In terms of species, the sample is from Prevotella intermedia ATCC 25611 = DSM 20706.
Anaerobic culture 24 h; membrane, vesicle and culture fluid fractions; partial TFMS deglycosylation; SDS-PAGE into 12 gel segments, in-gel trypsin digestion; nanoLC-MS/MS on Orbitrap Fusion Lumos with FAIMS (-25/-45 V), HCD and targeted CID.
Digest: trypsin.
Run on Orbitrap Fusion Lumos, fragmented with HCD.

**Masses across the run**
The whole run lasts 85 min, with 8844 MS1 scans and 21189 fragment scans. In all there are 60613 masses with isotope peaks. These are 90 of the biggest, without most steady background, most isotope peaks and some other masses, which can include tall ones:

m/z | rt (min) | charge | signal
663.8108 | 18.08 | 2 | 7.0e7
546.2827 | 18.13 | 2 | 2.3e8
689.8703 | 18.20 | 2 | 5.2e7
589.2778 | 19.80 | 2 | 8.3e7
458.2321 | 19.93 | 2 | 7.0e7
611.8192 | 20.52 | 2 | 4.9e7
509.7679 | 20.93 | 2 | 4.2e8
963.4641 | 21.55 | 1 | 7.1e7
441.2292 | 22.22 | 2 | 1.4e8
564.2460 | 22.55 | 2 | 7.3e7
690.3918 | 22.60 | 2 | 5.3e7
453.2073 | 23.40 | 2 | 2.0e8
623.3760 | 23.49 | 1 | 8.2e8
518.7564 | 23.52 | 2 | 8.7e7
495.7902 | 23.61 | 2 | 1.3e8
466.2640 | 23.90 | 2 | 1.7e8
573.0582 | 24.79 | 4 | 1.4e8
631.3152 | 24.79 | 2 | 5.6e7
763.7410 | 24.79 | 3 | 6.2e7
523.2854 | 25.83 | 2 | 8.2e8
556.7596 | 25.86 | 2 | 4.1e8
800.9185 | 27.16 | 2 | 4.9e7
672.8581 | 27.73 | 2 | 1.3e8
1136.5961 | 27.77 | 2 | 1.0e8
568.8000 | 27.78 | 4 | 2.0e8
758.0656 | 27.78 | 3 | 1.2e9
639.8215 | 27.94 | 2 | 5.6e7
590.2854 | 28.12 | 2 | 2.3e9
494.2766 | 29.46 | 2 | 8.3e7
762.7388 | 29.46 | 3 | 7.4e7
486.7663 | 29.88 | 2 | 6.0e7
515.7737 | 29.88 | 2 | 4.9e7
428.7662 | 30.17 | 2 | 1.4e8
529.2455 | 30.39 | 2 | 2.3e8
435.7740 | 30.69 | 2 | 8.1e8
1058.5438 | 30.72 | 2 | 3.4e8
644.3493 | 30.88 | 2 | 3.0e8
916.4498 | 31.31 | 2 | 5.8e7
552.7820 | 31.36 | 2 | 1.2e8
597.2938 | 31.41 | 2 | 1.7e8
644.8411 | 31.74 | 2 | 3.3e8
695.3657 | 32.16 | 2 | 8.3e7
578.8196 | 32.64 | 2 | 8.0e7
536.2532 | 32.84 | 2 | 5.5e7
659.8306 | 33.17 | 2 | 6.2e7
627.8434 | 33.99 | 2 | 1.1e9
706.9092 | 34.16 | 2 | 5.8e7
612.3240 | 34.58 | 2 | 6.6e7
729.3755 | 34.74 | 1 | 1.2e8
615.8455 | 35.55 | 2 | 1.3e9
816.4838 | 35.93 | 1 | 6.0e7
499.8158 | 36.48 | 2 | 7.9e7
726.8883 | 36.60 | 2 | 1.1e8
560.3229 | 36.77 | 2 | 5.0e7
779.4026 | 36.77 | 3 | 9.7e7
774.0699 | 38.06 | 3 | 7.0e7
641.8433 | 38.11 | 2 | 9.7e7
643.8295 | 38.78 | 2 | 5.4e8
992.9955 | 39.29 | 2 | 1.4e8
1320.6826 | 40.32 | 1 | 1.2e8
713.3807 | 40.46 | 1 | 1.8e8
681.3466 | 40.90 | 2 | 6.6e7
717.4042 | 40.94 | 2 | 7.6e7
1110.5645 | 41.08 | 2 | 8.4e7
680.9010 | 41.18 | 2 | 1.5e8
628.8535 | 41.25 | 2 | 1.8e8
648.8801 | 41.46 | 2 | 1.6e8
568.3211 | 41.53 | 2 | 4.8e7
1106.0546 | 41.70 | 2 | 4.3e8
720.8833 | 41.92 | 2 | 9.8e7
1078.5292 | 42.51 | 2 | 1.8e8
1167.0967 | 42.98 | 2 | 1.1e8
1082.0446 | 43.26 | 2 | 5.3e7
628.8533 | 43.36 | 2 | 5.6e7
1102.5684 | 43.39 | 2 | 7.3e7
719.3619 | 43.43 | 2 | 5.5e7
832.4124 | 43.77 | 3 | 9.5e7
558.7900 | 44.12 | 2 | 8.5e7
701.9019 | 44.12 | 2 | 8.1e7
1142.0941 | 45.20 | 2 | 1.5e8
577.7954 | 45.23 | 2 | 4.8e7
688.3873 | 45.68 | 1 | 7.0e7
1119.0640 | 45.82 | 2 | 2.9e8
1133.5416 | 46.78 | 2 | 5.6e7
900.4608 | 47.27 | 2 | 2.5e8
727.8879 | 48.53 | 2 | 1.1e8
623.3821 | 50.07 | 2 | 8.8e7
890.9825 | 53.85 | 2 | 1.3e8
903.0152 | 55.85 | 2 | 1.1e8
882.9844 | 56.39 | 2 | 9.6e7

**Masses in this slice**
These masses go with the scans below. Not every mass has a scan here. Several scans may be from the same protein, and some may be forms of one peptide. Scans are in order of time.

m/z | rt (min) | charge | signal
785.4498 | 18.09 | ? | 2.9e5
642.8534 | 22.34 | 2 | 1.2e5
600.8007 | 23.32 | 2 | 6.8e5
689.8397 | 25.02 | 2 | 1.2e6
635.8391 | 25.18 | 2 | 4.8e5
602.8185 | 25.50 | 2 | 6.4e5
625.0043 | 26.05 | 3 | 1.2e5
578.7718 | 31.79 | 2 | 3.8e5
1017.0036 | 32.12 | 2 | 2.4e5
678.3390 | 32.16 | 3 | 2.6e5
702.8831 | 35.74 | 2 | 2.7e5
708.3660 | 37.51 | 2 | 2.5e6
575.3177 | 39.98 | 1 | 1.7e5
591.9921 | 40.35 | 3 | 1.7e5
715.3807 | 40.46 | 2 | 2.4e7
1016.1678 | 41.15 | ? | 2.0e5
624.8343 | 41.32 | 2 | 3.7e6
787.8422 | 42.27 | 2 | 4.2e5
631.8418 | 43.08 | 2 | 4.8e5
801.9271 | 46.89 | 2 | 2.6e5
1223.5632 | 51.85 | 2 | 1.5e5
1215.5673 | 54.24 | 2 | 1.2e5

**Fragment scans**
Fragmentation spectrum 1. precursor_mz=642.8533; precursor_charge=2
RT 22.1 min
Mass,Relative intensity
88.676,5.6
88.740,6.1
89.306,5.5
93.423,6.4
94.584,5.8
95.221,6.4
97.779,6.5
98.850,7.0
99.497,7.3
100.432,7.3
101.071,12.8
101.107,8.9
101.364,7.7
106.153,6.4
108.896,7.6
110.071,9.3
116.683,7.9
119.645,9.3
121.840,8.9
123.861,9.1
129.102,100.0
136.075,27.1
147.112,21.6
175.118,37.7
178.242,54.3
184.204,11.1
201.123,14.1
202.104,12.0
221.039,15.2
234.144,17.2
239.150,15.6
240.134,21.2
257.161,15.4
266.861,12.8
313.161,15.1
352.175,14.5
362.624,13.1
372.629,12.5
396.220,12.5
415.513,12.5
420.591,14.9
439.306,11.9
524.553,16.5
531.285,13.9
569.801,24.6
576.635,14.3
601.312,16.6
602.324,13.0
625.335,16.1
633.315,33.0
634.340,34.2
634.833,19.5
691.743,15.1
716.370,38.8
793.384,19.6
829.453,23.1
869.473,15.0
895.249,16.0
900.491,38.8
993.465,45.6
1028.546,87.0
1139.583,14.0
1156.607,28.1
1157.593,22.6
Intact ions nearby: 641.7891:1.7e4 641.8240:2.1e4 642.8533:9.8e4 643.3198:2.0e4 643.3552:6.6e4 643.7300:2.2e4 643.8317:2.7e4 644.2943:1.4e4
Fragment annotation: 175.118 (y_1) | 531.285 (y_4) | 602.324 (y_5) | 716.370 (y_6) | 829.453 (y_7) | 900.491 (y_8) | 1028.546 (y_9) | 1156.607 (y_10) | 257.161 (b_2) | 1139.583 (y_10-NH3) | 569.801 (y_10-H2O++) | 239.150 (b_2-H2O) | 240.134 (b_2-NH3) | 101.107 (a_1) | 634.340 (precursor-NH3++) | 101.071 (Q immonium)
Sequences that fit: {"KQQAINAQIDR": 0.99}

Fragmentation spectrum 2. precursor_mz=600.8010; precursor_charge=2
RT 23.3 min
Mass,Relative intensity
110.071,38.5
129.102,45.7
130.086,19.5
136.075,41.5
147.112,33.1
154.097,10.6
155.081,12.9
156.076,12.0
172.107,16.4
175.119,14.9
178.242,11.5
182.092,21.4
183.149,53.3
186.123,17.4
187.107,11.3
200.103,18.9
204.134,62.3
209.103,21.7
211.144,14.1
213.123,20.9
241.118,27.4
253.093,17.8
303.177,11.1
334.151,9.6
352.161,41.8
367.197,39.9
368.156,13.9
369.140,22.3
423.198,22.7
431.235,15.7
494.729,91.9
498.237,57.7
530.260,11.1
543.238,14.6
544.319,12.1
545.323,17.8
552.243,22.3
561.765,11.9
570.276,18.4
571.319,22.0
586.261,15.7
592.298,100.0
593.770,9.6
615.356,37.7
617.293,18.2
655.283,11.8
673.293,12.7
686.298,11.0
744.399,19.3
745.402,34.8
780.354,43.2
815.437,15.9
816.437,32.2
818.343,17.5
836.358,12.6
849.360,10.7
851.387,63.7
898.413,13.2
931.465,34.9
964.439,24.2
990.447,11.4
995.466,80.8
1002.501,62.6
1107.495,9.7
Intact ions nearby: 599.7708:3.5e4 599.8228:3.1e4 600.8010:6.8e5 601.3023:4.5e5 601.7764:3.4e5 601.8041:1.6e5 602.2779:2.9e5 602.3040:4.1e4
Fragment annotation: 175.119 (y_1) | 303.177 (y_2) | 431.235 (y_3) | 544.319 (y_4) | 615.356 (y_5) | 744.399 (y_6) | 815.437 (y_7) | 200.103 (b_2) | 182.092 (b_2-H2O) | 368.156 (b_4-H2O) | 369.140 (b_4-NH3) | 172.107 (a_2)
Sequences that fit: {"QAADAEALQQR": 0.99}
Probably co-isolated: VDHAYSYYGK (2+), giving 147.112 (y_1) | 204.134 (y_2) | 352.161 (b_3) | 367.197 (y_3) | 423.198 (b_4) | 530.260 (y_4) | 586.261 (b_5) | 617.293 (y_5) | 673.293 (b_6) | 780.354 (y_6) | 836.358 (b_7) | 851.387 (y_7)

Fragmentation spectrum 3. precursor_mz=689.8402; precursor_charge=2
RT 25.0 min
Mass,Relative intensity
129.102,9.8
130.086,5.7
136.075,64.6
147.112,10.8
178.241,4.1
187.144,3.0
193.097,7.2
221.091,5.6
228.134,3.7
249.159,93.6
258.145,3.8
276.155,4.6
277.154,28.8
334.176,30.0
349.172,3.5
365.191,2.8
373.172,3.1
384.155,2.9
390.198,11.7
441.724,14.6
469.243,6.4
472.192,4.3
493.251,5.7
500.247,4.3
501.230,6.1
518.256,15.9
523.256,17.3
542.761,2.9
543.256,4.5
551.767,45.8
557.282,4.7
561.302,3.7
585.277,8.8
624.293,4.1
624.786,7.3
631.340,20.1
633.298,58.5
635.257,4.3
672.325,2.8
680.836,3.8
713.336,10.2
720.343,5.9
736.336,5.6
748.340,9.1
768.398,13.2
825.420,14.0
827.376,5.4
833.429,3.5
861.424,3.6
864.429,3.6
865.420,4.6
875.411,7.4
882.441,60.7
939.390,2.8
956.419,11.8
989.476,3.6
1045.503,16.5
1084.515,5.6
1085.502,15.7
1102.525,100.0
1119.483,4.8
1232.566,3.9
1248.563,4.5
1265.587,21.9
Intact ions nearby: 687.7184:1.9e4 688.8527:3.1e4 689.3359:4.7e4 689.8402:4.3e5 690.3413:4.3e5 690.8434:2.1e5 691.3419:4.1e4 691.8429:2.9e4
Fragment annotation: 147.112 (y_1) | 276.155 (y_2) | 390.198 (y_3) | 518.256 (y_4) | 631.340 (y_5) | 768.398 (y_6) | 825.420 (y_7) | 882.441 (y_8) | 441.724 (y_8++) | 1045.503 (y_9) | 523.256 (y_9++) | 1102.525 (y_10) | 551.767 (y_10++) | 1265.587 (y_11) | 633.298 (y_11++) | 277.154 (b_2) | 334.176 (b_3) | 748.340 (b_7) | 861.424 (b_8) | 989.476 (b_9) | 1232.566 (b_11) | 129.102 (y_1-H2O) | 130.086 (y_1-NH3) | 258.145 (y_2-H2O) | 373.172 (y_3-NH3) | 500.247 (y_4-H2O) | 501.230 (y_4-NH3) | 864.429 (y_8-H2O) | 865.420 (y_8-NH3) | 1084.515 (y_10-H2O) | 542.761 (y_10-H2O++) | 1248.563 (y_11-NH3) | 624.293 (y_11-H2O++) | 624.786 (y_11-NH3++) | 543.256 (b_10-H2O++) | 249.159 (a_2) | 720.343 (a_7) | 833.429 (a_8) | 680.836 (precursor-H2O++) | 193.097 (int. YG-CO) | 221.091 (int. YG) | 365.191 (int. GGHL) | 384.155 (int. YGY) | 493.251 (int. HLQN) | 136.075 (Y immonium)
Sequences that fit: {"IYGYGGHLQNEK": 0.99}

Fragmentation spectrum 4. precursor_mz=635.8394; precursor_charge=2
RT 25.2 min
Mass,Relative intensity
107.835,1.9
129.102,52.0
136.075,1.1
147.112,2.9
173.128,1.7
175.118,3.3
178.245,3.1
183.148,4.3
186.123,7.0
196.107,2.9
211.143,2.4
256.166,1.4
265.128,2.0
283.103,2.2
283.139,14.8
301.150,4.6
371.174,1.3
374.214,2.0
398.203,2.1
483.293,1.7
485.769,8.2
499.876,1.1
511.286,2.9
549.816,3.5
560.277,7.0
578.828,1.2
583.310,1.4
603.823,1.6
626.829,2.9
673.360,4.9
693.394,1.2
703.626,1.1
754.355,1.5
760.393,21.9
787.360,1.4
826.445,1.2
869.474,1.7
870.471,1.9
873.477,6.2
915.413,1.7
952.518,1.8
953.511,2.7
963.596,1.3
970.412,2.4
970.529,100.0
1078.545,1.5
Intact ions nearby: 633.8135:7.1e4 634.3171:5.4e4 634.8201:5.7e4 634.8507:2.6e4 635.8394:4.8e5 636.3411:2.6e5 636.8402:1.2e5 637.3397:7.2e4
Fragment annotation: 175.118 (y_1) | 374.214 (y_3) | 560.277 (y_5) | 673.360 (y_6) | 760.393 (y_7) | 873.477 (y_8) | 970.529 (y_9) | 485.769 (y_9++) | 549.816 (y_10++) | 301.150 (b_3) | 398.203 (b_4) | 511.286 (b_5) | 952.518 (y_9-H2O) | 953.511 (y_9-NH3) | 283.139 (b_3-H2O) | 693.394 (b_7-H2O) | 1078.545 (b_11-H2O) | 483.293 (a_5) | 626.829 (precursor-H2O++) | 183.148 (int. PI-CO) | 186.123 (int. GK) | 211.143 (int. PI)
Sequences that fit: {"DGKPISLGEAQR": 0.99}

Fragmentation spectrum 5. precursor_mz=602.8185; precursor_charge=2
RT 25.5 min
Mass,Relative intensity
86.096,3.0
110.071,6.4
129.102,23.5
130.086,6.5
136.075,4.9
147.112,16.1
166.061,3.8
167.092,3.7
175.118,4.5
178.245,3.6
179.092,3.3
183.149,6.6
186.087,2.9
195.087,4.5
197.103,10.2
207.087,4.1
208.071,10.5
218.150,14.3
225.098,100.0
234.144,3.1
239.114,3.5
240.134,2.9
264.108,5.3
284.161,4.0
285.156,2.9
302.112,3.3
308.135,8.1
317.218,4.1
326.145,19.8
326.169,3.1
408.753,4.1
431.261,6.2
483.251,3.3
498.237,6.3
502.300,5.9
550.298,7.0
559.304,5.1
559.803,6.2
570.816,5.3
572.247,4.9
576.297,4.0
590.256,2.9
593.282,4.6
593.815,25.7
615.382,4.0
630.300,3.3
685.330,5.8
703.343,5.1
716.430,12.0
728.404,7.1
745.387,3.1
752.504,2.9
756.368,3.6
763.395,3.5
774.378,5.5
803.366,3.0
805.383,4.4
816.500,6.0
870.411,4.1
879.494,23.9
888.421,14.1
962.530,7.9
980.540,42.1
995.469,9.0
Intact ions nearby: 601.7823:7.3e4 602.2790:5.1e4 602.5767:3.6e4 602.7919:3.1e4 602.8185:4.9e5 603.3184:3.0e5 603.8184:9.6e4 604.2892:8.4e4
Fragment annotation: 147.112 (y_1) | 218.150 (y_2) | 317.218 (y_3) | 431.261 (y_4) | 502.300 (y_5) | 615.382 (y_6) | 716.430 (y_7) | 879.494 (y_8) | 980.540 (y_9) | 559.304 (y_10++) | 225.098 (b_2) | 326.145 (b_3) | 590.256 (b_5) | 703.343 (b_6) | 774.378 (b_7) | 888.421 (b_8) | 129.102 (y_1-H2O) | 130.086 (y_1-NH3) | 962.530 (y_9-H2O) | 550.298 (y_10-H2O++) | 207.087 (b_2-H2O) | 308.135 (b_3-H2O) | 572.247 (b_5-H2O) | 685.330 (b_6-H2O) | 756.368 (b_7-H2O) | 870.411 (b_8-H2O) | 197.103 (a_2) | 593.815 (precursor-H2O++) | 186.087 (int. AN) | 239.114 (int. HT) | 285.156 (int. ANV) | 86.096 (L/I immonium) | 110.071 (H immonium) | 136.075 (Y immonium) | 559.803 (y_10++ isotope)
Sequences that fit: {"SHTYTLANVAK": 0.99}

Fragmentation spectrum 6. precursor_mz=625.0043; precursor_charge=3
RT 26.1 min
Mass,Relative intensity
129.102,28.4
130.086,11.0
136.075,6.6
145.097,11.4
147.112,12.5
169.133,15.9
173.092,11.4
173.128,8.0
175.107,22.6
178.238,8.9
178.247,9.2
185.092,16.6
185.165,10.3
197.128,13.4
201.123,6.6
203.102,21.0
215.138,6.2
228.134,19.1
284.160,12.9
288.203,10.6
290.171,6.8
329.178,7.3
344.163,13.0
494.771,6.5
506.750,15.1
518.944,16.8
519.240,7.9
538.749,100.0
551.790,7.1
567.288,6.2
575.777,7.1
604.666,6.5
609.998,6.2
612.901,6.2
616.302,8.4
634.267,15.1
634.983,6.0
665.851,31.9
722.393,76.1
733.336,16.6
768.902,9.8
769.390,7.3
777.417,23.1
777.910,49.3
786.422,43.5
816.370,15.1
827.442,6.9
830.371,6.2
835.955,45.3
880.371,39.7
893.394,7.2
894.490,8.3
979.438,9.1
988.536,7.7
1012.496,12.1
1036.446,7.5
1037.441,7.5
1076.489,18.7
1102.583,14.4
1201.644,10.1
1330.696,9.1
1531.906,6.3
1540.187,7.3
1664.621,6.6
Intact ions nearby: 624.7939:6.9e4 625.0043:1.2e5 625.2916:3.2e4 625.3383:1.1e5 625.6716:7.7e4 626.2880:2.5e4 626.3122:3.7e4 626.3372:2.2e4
Fragment annotation: 288.203 (y_2) | 988.536 (y_8) | 494.771 (y_8++) | 1102.583 (y_9) | 551.790 (y_9++) | 1201.644 (y_10) | 1330.696 (y_11) | 665.851 (y_11++) | 722.393 (y_12++) | 786.422 (y_13++) | 835.955 (y_14++) | 203.102 (b_2) | 329.178 (y_5-NH3++) | 777.417 (y_13-H2O++) | 777.910 (y_13-NH3++) | 827.442 (y_14-NH3++) | 185.092 (b_2-H2O) | 284.160 (b_3-H2O) | 175.107 (a_2) | 173.128 (int. TV-CO) | 201.123 (int. TV) | 228.134 (int. VQ)
Sequences that fit: {"TTVQIEVNGEKKEELR": 0.99}

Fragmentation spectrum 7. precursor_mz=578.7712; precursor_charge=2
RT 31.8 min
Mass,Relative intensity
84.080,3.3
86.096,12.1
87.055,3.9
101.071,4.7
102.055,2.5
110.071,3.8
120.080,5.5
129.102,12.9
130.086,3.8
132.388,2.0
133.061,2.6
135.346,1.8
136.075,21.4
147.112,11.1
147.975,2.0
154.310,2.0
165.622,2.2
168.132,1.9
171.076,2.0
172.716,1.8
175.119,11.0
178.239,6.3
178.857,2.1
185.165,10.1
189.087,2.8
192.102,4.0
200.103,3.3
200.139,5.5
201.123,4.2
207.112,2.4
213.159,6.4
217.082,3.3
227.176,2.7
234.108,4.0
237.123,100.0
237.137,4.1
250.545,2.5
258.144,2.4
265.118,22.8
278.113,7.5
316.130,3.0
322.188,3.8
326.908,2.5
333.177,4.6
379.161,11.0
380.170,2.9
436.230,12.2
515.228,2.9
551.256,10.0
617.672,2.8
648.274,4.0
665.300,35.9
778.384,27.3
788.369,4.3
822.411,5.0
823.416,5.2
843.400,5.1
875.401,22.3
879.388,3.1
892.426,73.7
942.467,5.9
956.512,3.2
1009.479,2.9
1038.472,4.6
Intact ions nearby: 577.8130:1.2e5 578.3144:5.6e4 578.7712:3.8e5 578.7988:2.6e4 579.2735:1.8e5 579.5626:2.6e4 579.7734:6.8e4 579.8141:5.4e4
Fragment annotation: 175.119 (y_1) | 322.188 (y_2) | 436.230 (y_3) | 551.256 (y_4) | 665.300 (y_5) | 778.384 (y_6) | 892.426 (y_7) | 265.118 (b_2) | 379.161 (b_3) | 648.274 (y_5-NH3) | 875.401 (y_7-NH3) | 1038.472 (y_8-NH3) | 237.123 (a_2) | 278.113 (int. YN) | 86.096 (L/I immonium) | 87.055 (N immonium) | 120.080 (F immonium) | 136.075 (Y immonium)
Sequences that fit: {"TYNLNDNFR": 0.99}

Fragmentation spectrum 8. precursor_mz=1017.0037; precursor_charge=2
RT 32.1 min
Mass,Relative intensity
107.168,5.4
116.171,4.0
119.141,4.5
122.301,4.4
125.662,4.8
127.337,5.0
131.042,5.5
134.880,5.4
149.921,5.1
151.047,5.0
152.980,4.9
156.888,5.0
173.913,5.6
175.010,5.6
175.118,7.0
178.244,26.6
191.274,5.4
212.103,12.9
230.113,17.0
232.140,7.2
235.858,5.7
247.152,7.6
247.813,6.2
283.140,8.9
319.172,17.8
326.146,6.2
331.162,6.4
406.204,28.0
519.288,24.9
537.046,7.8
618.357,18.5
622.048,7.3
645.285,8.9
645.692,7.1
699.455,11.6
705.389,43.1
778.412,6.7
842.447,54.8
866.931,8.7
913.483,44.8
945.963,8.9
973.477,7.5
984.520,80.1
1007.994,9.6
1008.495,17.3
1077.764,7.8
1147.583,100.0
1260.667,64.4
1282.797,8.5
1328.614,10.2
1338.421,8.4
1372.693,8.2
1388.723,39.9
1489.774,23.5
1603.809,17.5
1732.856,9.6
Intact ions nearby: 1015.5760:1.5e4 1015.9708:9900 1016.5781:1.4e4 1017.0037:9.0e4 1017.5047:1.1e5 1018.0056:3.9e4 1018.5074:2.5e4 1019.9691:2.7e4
Fragment annotation: 175.118 (y_1) | 232.140 (y_2) | 319.172 (y_3) | 406.204 (y_4) | 519.288 (y_5) | 618.357 (y_6) | 705.389 (y_7) | 842.447 (y_8) | 913.483 (y_9) | 984.520 (y_10) | 1147.583 (y_11) | 1260.667 (y_12) | 1388.723 (y_13) | 1489.774 (y_14) | 1603.809 (y_15) | 1732.856 (y_16) | 866.931 (y_16++) | 945.963 (y_18++) | 230.113 (b_3) | 645.285 (b_7) | 1328.614 (b_13) | 212.103 (b_3-H2O) | 283.140 (b_4-H2O) | 1007.994 (precursor-H2O++) | 1008.495 (precursor-NH3++)
Sequences that fit: {"AASAENTQLYAAHSVLSSGR": 0.99}

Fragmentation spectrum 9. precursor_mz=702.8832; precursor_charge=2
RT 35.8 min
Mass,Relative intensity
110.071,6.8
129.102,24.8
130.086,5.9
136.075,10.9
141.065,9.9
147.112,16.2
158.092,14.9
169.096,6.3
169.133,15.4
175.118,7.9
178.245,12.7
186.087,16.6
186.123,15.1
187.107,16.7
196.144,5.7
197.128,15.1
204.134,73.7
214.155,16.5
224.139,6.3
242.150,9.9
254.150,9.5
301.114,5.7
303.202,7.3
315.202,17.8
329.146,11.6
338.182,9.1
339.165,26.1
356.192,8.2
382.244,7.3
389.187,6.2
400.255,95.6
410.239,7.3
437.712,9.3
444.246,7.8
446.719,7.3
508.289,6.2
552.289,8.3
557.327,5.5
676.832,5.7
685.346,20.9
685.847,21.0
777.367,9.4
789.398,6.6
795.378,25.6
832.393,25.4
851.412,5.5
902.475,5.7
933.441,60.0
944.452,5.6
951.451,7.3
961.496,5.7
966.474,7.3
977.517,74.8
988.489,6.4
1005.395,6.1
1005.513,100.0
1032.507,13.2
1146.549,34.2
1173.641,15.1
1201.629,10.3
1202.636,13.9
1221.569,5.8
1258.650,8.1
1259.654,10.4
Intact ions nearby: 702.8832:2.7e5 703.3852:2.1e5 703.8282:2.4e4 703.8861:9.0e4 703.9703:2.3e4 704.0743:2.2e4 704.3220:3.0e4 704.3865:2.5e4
Fragment annotation: 147.112 (y_1) | 204.134 (y_2) | 303.202 (y_3) | 400.255 (y_4) | 795.378 (b_6) | 446.719 (b_7++) | 1005.513 (b_8) | 1201.629 (b_10) | 1258.650 (b_11) | 129.102 (y_1-H2O) | 130.086 (y_1-NH3) | 186.123 (y_2-H2O) | 187.107 (y_2-NH3) | 382.244 (y_4-H2O) | 777.367 (b_6-H2O) | 389.187 (b_6-H2O++) | 437.712 (b_7-H2O++) | 988.489 (b_8-NH3) | 977.517 (a_8) | 1173.641 (a_10) | 254.150 (int. PVG) | 1202.636 (b_10 isotope) | 1259.654 (b_11 isotope)
Sequences that fit: {"RFFENTPIPVGK": 0.99}

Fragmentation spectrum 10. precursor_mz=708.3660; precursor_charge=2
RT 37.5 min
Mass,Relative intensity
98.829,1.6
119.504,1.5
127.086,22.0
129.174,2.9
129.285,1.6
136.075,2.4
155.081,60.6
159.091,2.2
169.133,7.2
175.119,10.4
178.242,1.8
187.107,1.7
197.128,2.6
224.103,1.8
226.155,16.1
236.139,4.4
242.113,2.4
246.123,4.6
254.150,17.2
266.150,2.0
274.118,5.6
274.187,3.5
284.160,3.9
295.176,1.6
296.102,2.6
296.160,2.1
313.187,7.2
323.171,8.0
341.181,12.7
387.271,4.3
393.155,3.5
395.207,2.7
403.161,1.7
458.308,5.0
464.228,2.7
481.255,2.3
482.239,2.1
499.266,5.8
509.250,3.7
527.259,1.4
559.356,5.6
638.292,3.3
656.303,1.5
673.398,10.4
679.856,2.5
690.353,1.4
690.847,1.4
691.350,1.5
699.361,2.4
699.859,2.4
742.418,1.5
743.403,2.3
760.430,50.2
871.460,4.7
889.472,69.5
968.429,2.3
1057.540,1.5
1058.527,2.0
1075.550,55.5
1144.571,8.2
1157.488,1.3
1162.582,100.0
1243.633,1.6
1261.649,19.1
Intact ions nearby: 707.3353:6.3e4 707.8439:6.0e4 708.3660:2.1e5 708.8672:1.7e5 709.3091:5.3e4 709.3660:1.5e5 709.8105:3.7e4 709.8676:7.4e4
Fragment annotation: 175.119 (y_1) | 274.187 (y_2) | 387.271 (y_3) | 458.308 (y_4) | 559.356 (y_5) | 673.398 (y_6) | 760.430 (y_7) | 889.472 (y_8) | 1075.550 (y_9) | 1162.582 (y_10) | 1261.649 (y_11) | 679.856 (y_12++) | 155.081 (b_2) | 254.150 (b_3) | 341.181 (b_4) | 527.259 (b_5) | 656.303 (b_6) | 742.418 (y_7-H2O) | 743.403 (y_7-NH3) | 871.460 (y_8-H2O) | 1057.540 (y_9-H2O) | 1058.527 (y_9-NH3) | 1144.571 (y_10-H2O) | 1243.633 (y_11-H2O) | 236.139 (b_3-H2O) | 323.171 (b_4-H2O) | 509.250 (b_5-H2O) | 638.292 (b_6-H2O) | 127.086 (a_2) | 226.155 (a_3) | 313.187 (a_4) | 499.266 (a_5) | 699.361 (precursor-H2O++) | 699.859 (precursor-NH3++) | 169.133 (int. PV-CO) | 187.107 (int. VS) | 197.128 (int. PV) | 246.123 (int. SW-CO) | 266.150 (int. PVS-H2O) | 274.118 (int. SW) | 284.160 (int. PVS) | 403.161 (int. SWE) | 159.091 (W immonium)
Sequences that fit: {"GPVSWESNTALVR": 0.99}

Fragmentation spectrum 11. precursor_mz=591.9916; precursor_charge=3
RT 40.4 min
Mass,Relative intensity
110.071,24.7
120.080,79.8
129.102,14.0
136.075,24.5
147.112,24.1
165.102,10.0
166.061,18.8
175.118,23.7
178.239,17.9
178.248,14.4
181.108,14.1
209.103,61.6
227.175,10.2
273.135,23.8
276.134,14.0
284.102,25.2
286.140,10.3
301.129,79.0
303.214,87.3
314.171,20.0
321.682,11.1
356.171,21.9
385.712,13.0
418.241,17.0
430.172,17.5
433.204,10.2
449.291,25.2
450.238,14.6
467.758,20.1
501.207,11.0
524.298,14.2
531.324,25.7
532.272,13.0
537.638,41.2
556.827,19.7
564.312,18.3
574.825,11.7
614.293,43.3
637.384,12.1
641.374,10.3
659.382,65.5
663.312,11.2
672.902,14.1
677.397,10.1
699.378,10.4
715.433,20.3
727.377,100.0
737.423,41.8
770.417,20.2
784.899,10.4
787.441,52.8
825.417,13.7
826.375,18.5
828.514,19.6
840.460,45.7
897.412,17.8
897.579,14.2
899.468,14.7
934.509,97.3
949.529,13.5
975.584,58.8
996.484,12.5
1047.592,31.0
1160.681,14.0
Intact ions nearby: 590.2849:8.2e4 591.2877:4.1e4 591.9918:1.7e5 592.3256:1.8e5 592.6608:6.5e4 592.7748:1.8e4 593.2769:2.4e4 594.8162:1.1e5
Fragment annotation: 175.118 (y_1) | 303.214 (y_2) | 418.241 (y_3) | 531.324 (y_4) | 659.382 (y_5) | 787.441 (y_6) | 934.509 (y_7) | 467.758 (y_7++) | 1047.592 (y_8) | 524.298 (y_8++) | 1160.681 (y_9) | 637.384 (y_10++) | 672.902 (y_11++) | 737.423 (y_12++) | 537.638 (y_13+++) | 301.129 (b_2) | 430.172 (b_3) | 501.207 (b_4) | 614.293 (b_5) | 727.377 (b_6) | 840.460 (b_7) | 641.374 (y_5-H2O) | 321.682 (y_5-NH3++) | 770.417 (y_6-NH3) | 385.712 (y_6-NH3++) | 273.135 (a_2) | 699.378 (a_6) | 227.175 (int. LL) | 276.134 (int. FQ) | 314.171 (int. EAL) | 110.071 (H immonium) | 120.080 (F immonium) | 136.075 (Y immonium)
Sequences that fit: {"YHEALLIFQQLDKR": 0.99}
Probably co-isolated: DGLAYMVDGNK (2+), giving 147.112 (y_1) | 286.140 (b_3) | 433.204 (y_4) | 532.272 (y_5) | 663.312 (y_6) | 826.375 (y_7) | 897.412 (y_8)

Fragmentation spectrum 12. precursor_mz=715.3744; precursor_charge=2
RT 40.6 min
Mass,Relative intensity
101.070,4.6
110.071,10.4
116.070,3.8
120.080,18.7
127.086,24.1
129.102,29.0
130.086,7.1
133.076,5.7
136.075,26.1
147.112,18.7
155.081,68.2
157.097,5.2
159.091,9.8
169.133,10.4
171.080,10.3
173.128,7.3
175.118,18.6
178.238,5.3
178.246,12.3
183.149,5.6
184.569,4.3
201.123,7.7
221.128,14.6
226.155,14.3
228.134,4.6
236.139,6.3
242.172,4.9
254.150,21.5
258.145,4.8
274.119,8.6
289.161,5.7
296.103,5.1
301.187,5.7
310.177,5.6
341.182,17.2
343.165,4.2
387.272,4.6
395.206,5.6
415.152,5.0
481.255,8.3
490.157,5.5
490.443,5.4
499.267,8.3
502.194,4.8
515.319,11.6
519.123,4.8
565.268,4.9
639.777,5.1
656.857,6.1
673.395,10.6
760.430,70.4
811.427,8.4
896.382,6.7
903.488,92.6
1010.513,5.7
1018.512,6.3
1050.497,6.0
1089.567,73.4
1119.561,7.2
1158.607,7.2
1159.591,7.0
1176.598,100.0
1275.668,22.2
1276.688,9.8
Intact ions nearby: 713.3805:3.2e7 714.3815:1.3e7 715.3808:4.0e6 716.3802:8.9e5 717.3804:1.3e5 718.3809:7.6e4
Against scan 10, this peptide measures about 14.02 Da heavier. The peaks in common include scan 10's b_2, b_3, b_4, y_1, y_3, y_6 and y_7. Shifted by that mass: scan 10's y_8 to 903.488, y_9 to 1089.567, y_10 to 1176.598, y_11 to 1275.668.
Fragment annotation: 175.118 (y_1) | 387.272 (y_3) | 673.395 (y_6) | 760.430 (y_7) | 903.488 (y_8) | 1089.567 (y_9) | 1176.598 (y_10) | 1275.668 (y_11) | 155.081 (b_2) | 254.150 (b_3) | 341.182 (b_4) | 236.139 (b_3-H2O) | 127.086 (a_2) | 226.155 (a_3) | 274.119 (int. SW) | 159.091 (W immonium)
Sequences that fit: {"GPVSWE[Methyl]SNTALVR": 0.90}

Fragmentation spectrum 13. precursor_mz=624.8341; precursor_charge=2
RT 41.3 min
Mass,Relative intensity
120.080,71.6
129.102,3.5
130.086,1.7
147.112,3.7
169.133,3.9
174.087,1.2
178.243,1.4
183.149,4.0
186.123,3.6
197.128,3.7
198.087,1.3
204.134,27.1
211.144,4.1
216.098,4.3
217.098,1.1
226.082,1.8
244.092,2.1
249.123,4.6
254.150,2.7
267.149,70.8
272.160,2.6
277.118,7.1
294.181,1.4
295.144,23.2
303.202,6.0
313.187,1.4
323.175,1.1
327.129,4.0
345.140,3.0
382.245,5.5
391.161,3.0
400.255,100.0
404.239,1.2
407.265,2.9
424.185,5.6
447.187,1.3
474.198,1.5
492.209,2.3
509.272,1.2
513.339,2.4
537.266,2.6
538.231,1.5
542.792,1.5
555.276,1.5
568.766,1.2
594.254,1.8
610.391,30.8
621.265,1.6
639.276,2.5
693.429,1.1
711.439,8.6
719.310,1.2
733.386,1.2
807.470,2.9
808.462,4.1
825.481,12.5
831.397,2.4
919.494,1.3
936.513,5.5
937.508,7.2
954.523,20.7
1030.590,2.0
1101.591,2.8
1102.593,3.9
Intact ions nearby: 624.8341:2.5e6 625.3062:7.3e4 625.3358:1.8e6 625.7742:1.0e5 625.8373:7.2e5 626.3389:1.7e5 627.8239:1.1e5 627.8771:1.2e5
Against scan 9, the neutral mass is about 156.10 Da lighter. Shared peaks include scan 9's y_1, y_2, y_3 and y_4. Shifted by that mass: that scan's b_6 to 639.276 (b_5 here).
Fragment annotation: 147.112 (y_1) | 204.134 (y_2) | 303.202 (y_3) | 400.255 (y_4) | 513.339 (y_5) | 610.391 (y_6) | 711.439 (y_7) | 825.481 (y_8) | 954.523 (y_9) | 1101.591 (y_10) | 295.144 (b_2) | 424.185 (b_3) | 538.231 (b_4) | 639.276 (b_5) | 129.102 (y_1-H2O) | 130.086 (y_1-NH3) | 186.123 (y_2-H2O) | 382.245 (y_4-H2O) | 693.429 (y_7-H2O) | 807.470 (y_8-H2O) | 808.462 (y_8-NH3) | 404.239 (y_8-H2O++) | 936.513 (y_9-H2O) | 542.792 (y_10-NH3++) | 621.265 (b_5-H2O) | 831.397 (b_7-H2O) | 267.149 (a_2) | 169.133 (int. PV-CO) | 183.149 (int. PI-CO) | 197.128 (int. PV) | 198.087 (int. NT-H2O) | 211.144 (int. PI) | 216.098 (int. NT) | 226.082 (int. EN-H2O) | 244.092 (int. EN) | 249.123 (int. FE-CO) | 254.150 (int. PVG) | 277.118 (int. FE) | 327.129 (int. ENT-H2O) | 345.140 (int. ENT) | 391.161 (int. FEN) | 407.265 (int. PIPV) | 492.209 (int. FENT) | 120.080 (F immonium)
Sequences that fit: {"FFENTPIPVGK": 0.99}

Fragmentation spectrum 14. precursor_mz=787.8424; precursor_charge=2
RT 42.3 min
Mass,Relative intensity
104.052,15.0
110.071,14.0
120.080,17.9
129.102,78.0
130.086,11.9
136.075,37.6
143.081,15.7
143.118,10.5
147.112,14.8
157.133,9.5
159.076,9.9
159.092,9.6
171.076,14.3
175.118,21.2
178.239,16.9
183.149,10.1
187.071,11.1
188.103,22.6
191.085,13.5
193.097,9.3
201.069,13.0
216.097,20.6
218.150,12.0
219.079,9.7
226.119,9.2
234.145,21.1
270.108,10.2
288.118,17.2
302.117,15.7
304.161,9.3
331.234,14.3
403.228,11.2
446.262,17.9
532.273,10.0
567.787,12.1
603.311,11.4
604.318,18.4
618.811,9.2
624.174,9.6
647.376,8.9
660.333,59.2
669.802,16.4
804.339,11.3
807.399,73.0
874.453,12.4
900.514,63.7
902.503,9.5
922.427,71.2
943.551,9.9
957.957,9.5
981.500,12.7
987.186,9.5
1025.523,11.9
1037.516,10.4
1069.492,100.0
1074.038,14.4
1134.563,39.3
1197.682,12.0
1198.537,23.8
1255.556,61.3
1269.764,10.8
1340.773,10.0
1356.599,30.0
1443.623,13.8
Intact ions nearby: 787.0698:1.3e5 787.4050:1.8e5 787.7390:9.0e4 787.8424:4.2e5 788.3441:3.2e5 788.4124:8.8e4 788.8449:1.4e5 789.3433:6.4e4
Fragment annotation: 175.118 (y_1) | 304.161 (y_2) | 403.228 (y_3) | 532.273 (y_4) | 603.311 (y_5) | 660.333 (y_6) | 807.399 (y_7) | 922.427 (y_8) | 1069.492 (y_9) | 1198.537 (y_10) | 1255.556 (y_11) | 1356.599 (y_12) | 219.079 (b_2) | 669.802 (y_12-H2O++) | 201.069 (b_2-H2O) | 302.117 (b_3-H2O) | 191.085 (a_2) | 159.076 (int. TG) | 187.071 (int. GE) | 270.108 (int. TGE-H2O) | 288.118 (int. TGE) | 104.052 (M immonium) | 120.080 (F immonium)
Sequences that fit: {"MSTGEFDFGAEVER": 0.99}

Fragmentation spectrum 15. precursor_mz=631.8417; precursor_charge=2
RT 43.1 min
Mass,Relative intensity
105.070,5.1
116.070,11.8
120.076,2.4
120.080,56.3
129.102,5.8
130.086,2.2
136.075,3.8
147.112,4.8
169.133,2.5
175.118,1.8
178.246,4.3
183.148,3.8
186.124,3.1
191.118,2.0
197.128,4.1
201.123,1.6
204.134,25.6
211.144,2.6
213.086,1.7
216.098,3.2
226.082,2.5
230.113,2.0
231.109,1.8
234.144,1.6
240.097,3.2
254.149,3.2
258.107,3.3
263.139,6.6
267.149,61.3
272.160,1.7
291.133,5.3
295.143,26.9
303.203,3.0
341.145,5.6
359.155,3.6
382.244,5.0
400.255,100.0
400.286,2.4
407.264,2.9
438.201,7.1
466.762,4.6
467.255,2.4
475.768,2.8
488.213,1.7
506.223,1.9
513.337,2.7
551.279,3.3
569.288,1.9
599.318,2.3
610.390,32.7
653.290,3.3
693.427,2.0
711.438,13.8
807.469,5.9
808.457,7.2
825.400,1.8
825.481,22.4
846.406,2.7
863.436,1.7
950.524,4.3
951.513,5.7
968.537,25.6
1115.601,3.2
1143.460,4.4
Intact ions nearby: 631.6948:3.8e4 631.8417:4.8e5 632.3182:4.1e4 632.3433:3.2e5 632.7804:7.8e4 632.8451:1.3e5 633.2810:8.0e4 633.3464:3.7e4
Relative to scan 13, this peptide measures about 14.02 Da heavier. Shared peaks include scan 13's y_1, y_2, y_3, y_4, y_5, y_6, y_7 and y_8. Moved by the same mass: scan 13's b_3 to 438.201, b_5 to 653.290, y_9 to 968.537, y_10 to 1115.601.
Fragment annotation: 147.112 (y_1) | 204.134 (y_2) | 303.203 (y_3) | 400.255 (y_4) | 513.337 (y_5) | 610.390 (y_6) | 711.438 (y_7) | 825.481 (y_8) | 968.537 (y_9) | 1115.601 (y_10) | 295.143 (b_2) | 438.201 (b_3) | 653.290 (b_5) | 129.102 (y_1-H2O) | 130.086 (y_1-NH3) | 186.124 (y_2-H2O) | 382.244 (y_4-H2O) | 693.427 (y_7-H2O) | 807.469 (y_8-H2O) | 808.457 (y_8-NH3) | 950.524 (y_9-H2O) | 951.513 (y_9-NH3) | 475.768 (y_9-H2O++) | 846.406 (b_7-NH3) | 267.149 (a_2) | 169.133 (int. PV-CO) | 183.148 (int. PI-CO) | 197.128 (int. PV) | 211.144 (int. PI) | 216.098 (int. NT) | 230.113 (int. E[Methyl]N-CO) | 240.097 (int. E[Methyl]N-H2O) | 254.149 (int. PVG) | 258.107 (int. E[Methyl]N) | 263.139 (int. FE[Methyl]-CO) | 291.133 (int. FE[Methyl]) | 341.145 (int. E[Methyl]NT-H2O) | 359.155 (int. E[Methyl]NT) | 407.264 (int. PIPV) | 506.223 (int. FE[Methyl]NT) | 120.080 (F immonium)
Sequences that fit: {"FFE[Methyl]NTPIPVGK": 0.90}

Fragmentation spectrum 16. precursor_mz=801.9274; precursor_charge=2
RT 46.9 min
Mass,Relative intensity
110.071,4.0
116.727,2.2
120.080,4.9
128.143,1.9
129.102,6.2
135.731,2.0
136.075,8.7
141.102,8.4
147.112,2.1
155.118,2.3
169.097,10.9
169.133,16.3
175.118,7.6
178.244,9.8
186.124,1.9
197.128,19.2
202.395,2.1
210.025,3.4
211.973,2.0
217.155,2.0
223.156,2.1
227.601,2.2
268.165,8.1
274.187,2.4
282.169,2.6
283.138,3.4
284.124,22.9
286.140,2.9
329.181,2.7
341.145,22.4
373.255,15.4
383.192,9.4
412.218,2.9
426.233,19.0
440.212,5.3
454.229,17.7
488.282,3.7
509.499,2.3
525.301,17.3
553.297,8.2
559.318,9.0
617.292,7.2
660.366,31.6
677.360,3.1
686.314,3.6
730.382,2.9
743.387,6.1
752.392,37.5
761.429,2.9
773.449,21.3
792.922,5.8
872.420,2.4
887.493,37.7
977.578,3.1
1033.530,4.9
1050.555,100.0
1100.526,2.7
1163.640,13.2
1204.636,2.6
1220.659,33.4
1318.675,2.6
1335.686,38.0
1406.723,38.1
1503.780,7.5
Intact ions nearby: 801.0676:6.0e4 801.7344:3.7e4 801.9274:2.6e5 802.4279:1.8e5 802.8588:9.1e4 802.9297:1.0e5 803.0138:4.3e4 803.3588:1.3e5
Fragment annotation: 175.118 (y_1) | 274.187 (y_2) | 373.255 (y_3) | 488.282 (y_4) | 559.318 (y_5) | 660.366 (y_6) | 773.449 (y_7) | 887.493 (y_8) | 1050.555 (y_9) | 1163.640 (y_10) | 1220.659 (y_11) | 1335.686 (y_12) | 1406.723 (y_13) | 1503.780 (y_14) | 752.392 (y_14++) | 197.128 (b_2) | 268.165 (b_3) | 383.192 (b_4) | 440.212 (b_5) | 553.297 (b_6) | 1033.530 (y_9-NH3) | 743.387 (y_14-H2O++) | 169.133 (a_2) | 412.218 (a_5) | 525.301 (a_6) | 792.922 (precursor-H2O++) | 141.102 (int. PA-CO) | 169.097 (int. PA) | 284.124 (int. PAN[Deamidated]) | 286.140 (int. N[Deamidated]GI) | 329.181 (int. NLT) | 341.145 (int. PAN[Deamidated]G) | 454.229 (int. PAN[Deamidated]GI) | 617.292 (int. PAN[Deamidated]GIY) | 136.075 (Y immonium)
Sequences that fit: {"VPAN[Deamidated]GIYNLTADVVR": 0.99}

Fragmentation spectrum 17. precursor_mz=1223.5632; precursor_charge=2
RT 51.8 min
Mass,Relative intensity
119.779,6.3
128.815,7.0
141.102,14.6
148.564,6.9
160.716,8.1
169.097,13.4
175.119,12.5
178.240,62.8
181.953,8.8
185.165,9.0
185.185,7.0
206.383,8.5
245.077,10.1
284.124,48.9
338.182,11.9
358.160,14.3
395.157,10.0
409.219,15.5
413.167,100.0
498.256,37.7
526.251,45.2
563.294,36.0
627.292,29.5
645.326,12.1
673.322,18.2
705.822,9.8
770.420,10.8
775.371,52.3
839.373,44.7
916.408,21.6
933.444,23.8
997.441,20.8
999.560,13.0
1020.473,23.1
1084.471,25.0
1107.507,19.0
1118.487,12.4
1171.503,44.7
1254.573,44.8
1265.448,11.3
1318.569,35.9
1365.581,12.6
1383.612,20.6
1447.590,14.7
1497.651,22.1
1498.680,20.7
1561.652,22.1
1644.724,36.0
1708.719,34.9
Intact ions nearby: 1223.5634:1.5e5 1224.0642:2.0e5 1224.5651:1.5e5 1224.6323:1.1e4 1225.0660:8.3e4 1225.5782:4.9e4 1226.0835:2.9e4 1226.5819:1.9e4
Fragment annotation: 175.119 (y_1) | 338.182 (y_2) | 409.219 (y_3) | 627.292 (y_5) | 839.373 (y_7) | 997.441 (y_9) | 1084.471 (y_10) | 1171.503 (y_11) | 1318.569 (y_12) | 1561.652 (y_14) | 1708.719 (y_15) | 563.294 (y_5-CH4SO) | 775.371 (y_7-CH4SO) | 933.444 (y_9-CH4SO) | 1020.473 (y_10-CH4SO) | 1107.507 (y_11-CH4SO) | 1254.573 (y_12-CH4SO) | 1383.612 (y_13-CH4SO) | 1497.651 (y_14-CH4SO) | 1644.724 (y_15-CH4SO) | 185.165 (a_2) | 284.124 (int. PAD) | 358.160 (int. DEI) | 413.167 (int. PADE) | 526.251 (int. PADEI) | 673.322 (int. PADEIF)
Sequences that fit: {"IVPADEIFNEFSSGTPDAM[Oxidation]AYR": 0.99}

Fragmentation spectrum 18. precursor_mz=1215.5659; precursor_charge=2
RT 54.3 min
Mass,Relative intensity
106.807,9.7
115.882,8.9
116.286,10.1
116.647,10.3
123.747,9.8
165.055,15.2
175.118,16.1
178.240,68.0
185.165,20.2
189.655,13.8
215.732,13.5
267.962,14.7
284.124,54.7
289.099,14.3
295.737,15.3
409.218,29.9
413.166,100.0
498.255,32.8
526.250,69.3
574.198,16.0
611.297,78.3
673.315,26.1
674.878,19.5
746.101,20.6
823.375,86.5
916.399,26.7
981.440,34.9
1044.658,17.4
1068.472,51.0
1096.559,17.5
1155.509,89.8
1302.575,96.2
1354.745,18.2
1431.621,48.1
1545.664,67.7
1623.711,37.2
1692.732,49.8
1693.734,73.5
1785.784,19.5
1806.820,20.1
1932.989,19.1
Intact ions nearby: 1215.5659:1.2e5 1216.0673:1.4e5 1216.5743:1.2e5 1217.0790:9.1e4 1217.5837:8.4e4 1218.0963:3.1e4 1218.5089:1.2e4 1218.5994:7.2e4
Compared with scan 17, this peptide measures about 15.99 Da lighter. The peaks in common include scan 17's y_1 and y_3. Moved by the same mass: that scan's y_5 to 611.297, y_7 to 823.375, y_9 to 981.440, y_10 to 1068.472, y_11 to 1155.509.
Fragment annotation: 175.118 (y_1) | 409.218 (y_3) | 611.297 (y_5) | 823.375 (y_7) | 981.440 (y_9) | 1068.472 (y_10) | 1155.509 (y_11) | 1302.575 (y_12) | 1431.621 (y_13) | 1545.664 (y_14) | 1692.732 (y_15) | 185.165 (a_2) | 284.124 (int. PAD) | 413.166 (int. PADE) | 526.250 (int. PADEI) | 673.315 (int. PADEIF) | 1693.734 (y_15 isotope)
Sequences that fit: {"IVPADEIFNEFSSGTPDAMAYR": 0.99}

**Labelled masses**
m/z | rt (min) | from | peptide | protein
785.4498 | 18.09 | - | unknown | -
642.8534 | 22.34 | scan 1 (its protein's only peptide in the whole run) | KQQAINAQIDR | Peptidase M23 (A0A2G9IHP8) (rests on one peptide)
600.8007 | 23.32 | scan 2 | QAADAEALQQR | OmpH family outer membrane protein (A0A2A6ECJ3)
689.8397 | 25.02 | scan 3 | IYGYGGHLQNEK | a variant or close relative of Por secretion system protein (A0A2A6EF27)
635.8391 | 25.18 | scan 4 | DGKPISLGEAQR | Por secretion system protein (A0A2A6EF27)
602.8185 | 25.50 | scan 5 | SHTYTLANVAK | Por secretion system protein (A0A2A6EF27)
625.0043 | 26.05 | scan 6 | TTVQIEVNGEKKEELR | Por secretion system protein (A0A2A6EF27)
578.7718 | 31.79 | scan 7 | TYNLNDNFR | Por secretion system protein (A0A2A6EF27)
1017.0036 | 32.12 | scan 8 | AASAENTQLYAAHSVLSSGR | Por secretion system protein (A0A2A6EF27)
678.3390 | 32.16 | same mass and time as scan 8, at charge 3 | AASAENTQLYAAHSVLSSGR | Por secretion system protein (A0A2A6EF27)
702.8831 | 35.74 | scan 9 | RFFENTPIPVGK | Por secretion system protein (A0A2A6EF27)
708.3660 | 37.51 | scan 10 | GPVSWESNTALVR | Por secretion system protein (A0A2A6EF27)
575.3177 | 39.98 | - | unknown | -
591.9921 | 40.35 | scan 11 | YHEALLIFQQLDKR | Tetratricopeptide repeat protein (A0AAJ3V9N3)
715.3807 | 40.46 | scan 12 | GPVSWE[Methyl]SNTALVR | Por secretion system protein (A0A2A6EF27)
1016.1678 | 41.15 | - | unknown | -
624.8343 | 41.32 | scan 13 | FFENTPIPVGK | Por secretion system protein (A0A2A6EF27)
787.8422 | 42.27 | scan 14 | MSTGEFDFGAEVER | Por secretion system protein (A0A2A6EF27)
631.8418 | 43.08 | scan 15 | FFE[Methyl]NTPIPVGK | Por secretion system protein (A0A2A6EF27)
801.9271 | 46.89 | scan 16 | VPAN[Deamidated]GIYNLTADVVR | Por secretion system protein (A0A2A6EF27)
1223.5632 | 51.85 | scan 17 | IVPADEIFNEFSSGTPDAM[Oxidation]AYR | Por secretion system protein (A0A2A6EF27)
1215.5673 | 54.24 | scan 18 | IVPADEIFNEFSSGTPDAMAYR | Por secretion system protein (A0A2A6EF27)

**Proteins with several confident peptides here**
- Scans 3, 4, 5, 6, 7, 8, 9, 10, 12, 13, 14, 15, 16, 17 and 18: 12 peptides of Por secretion system protein (CLI71_08115, A0A2A6EF27) or of its close relatives.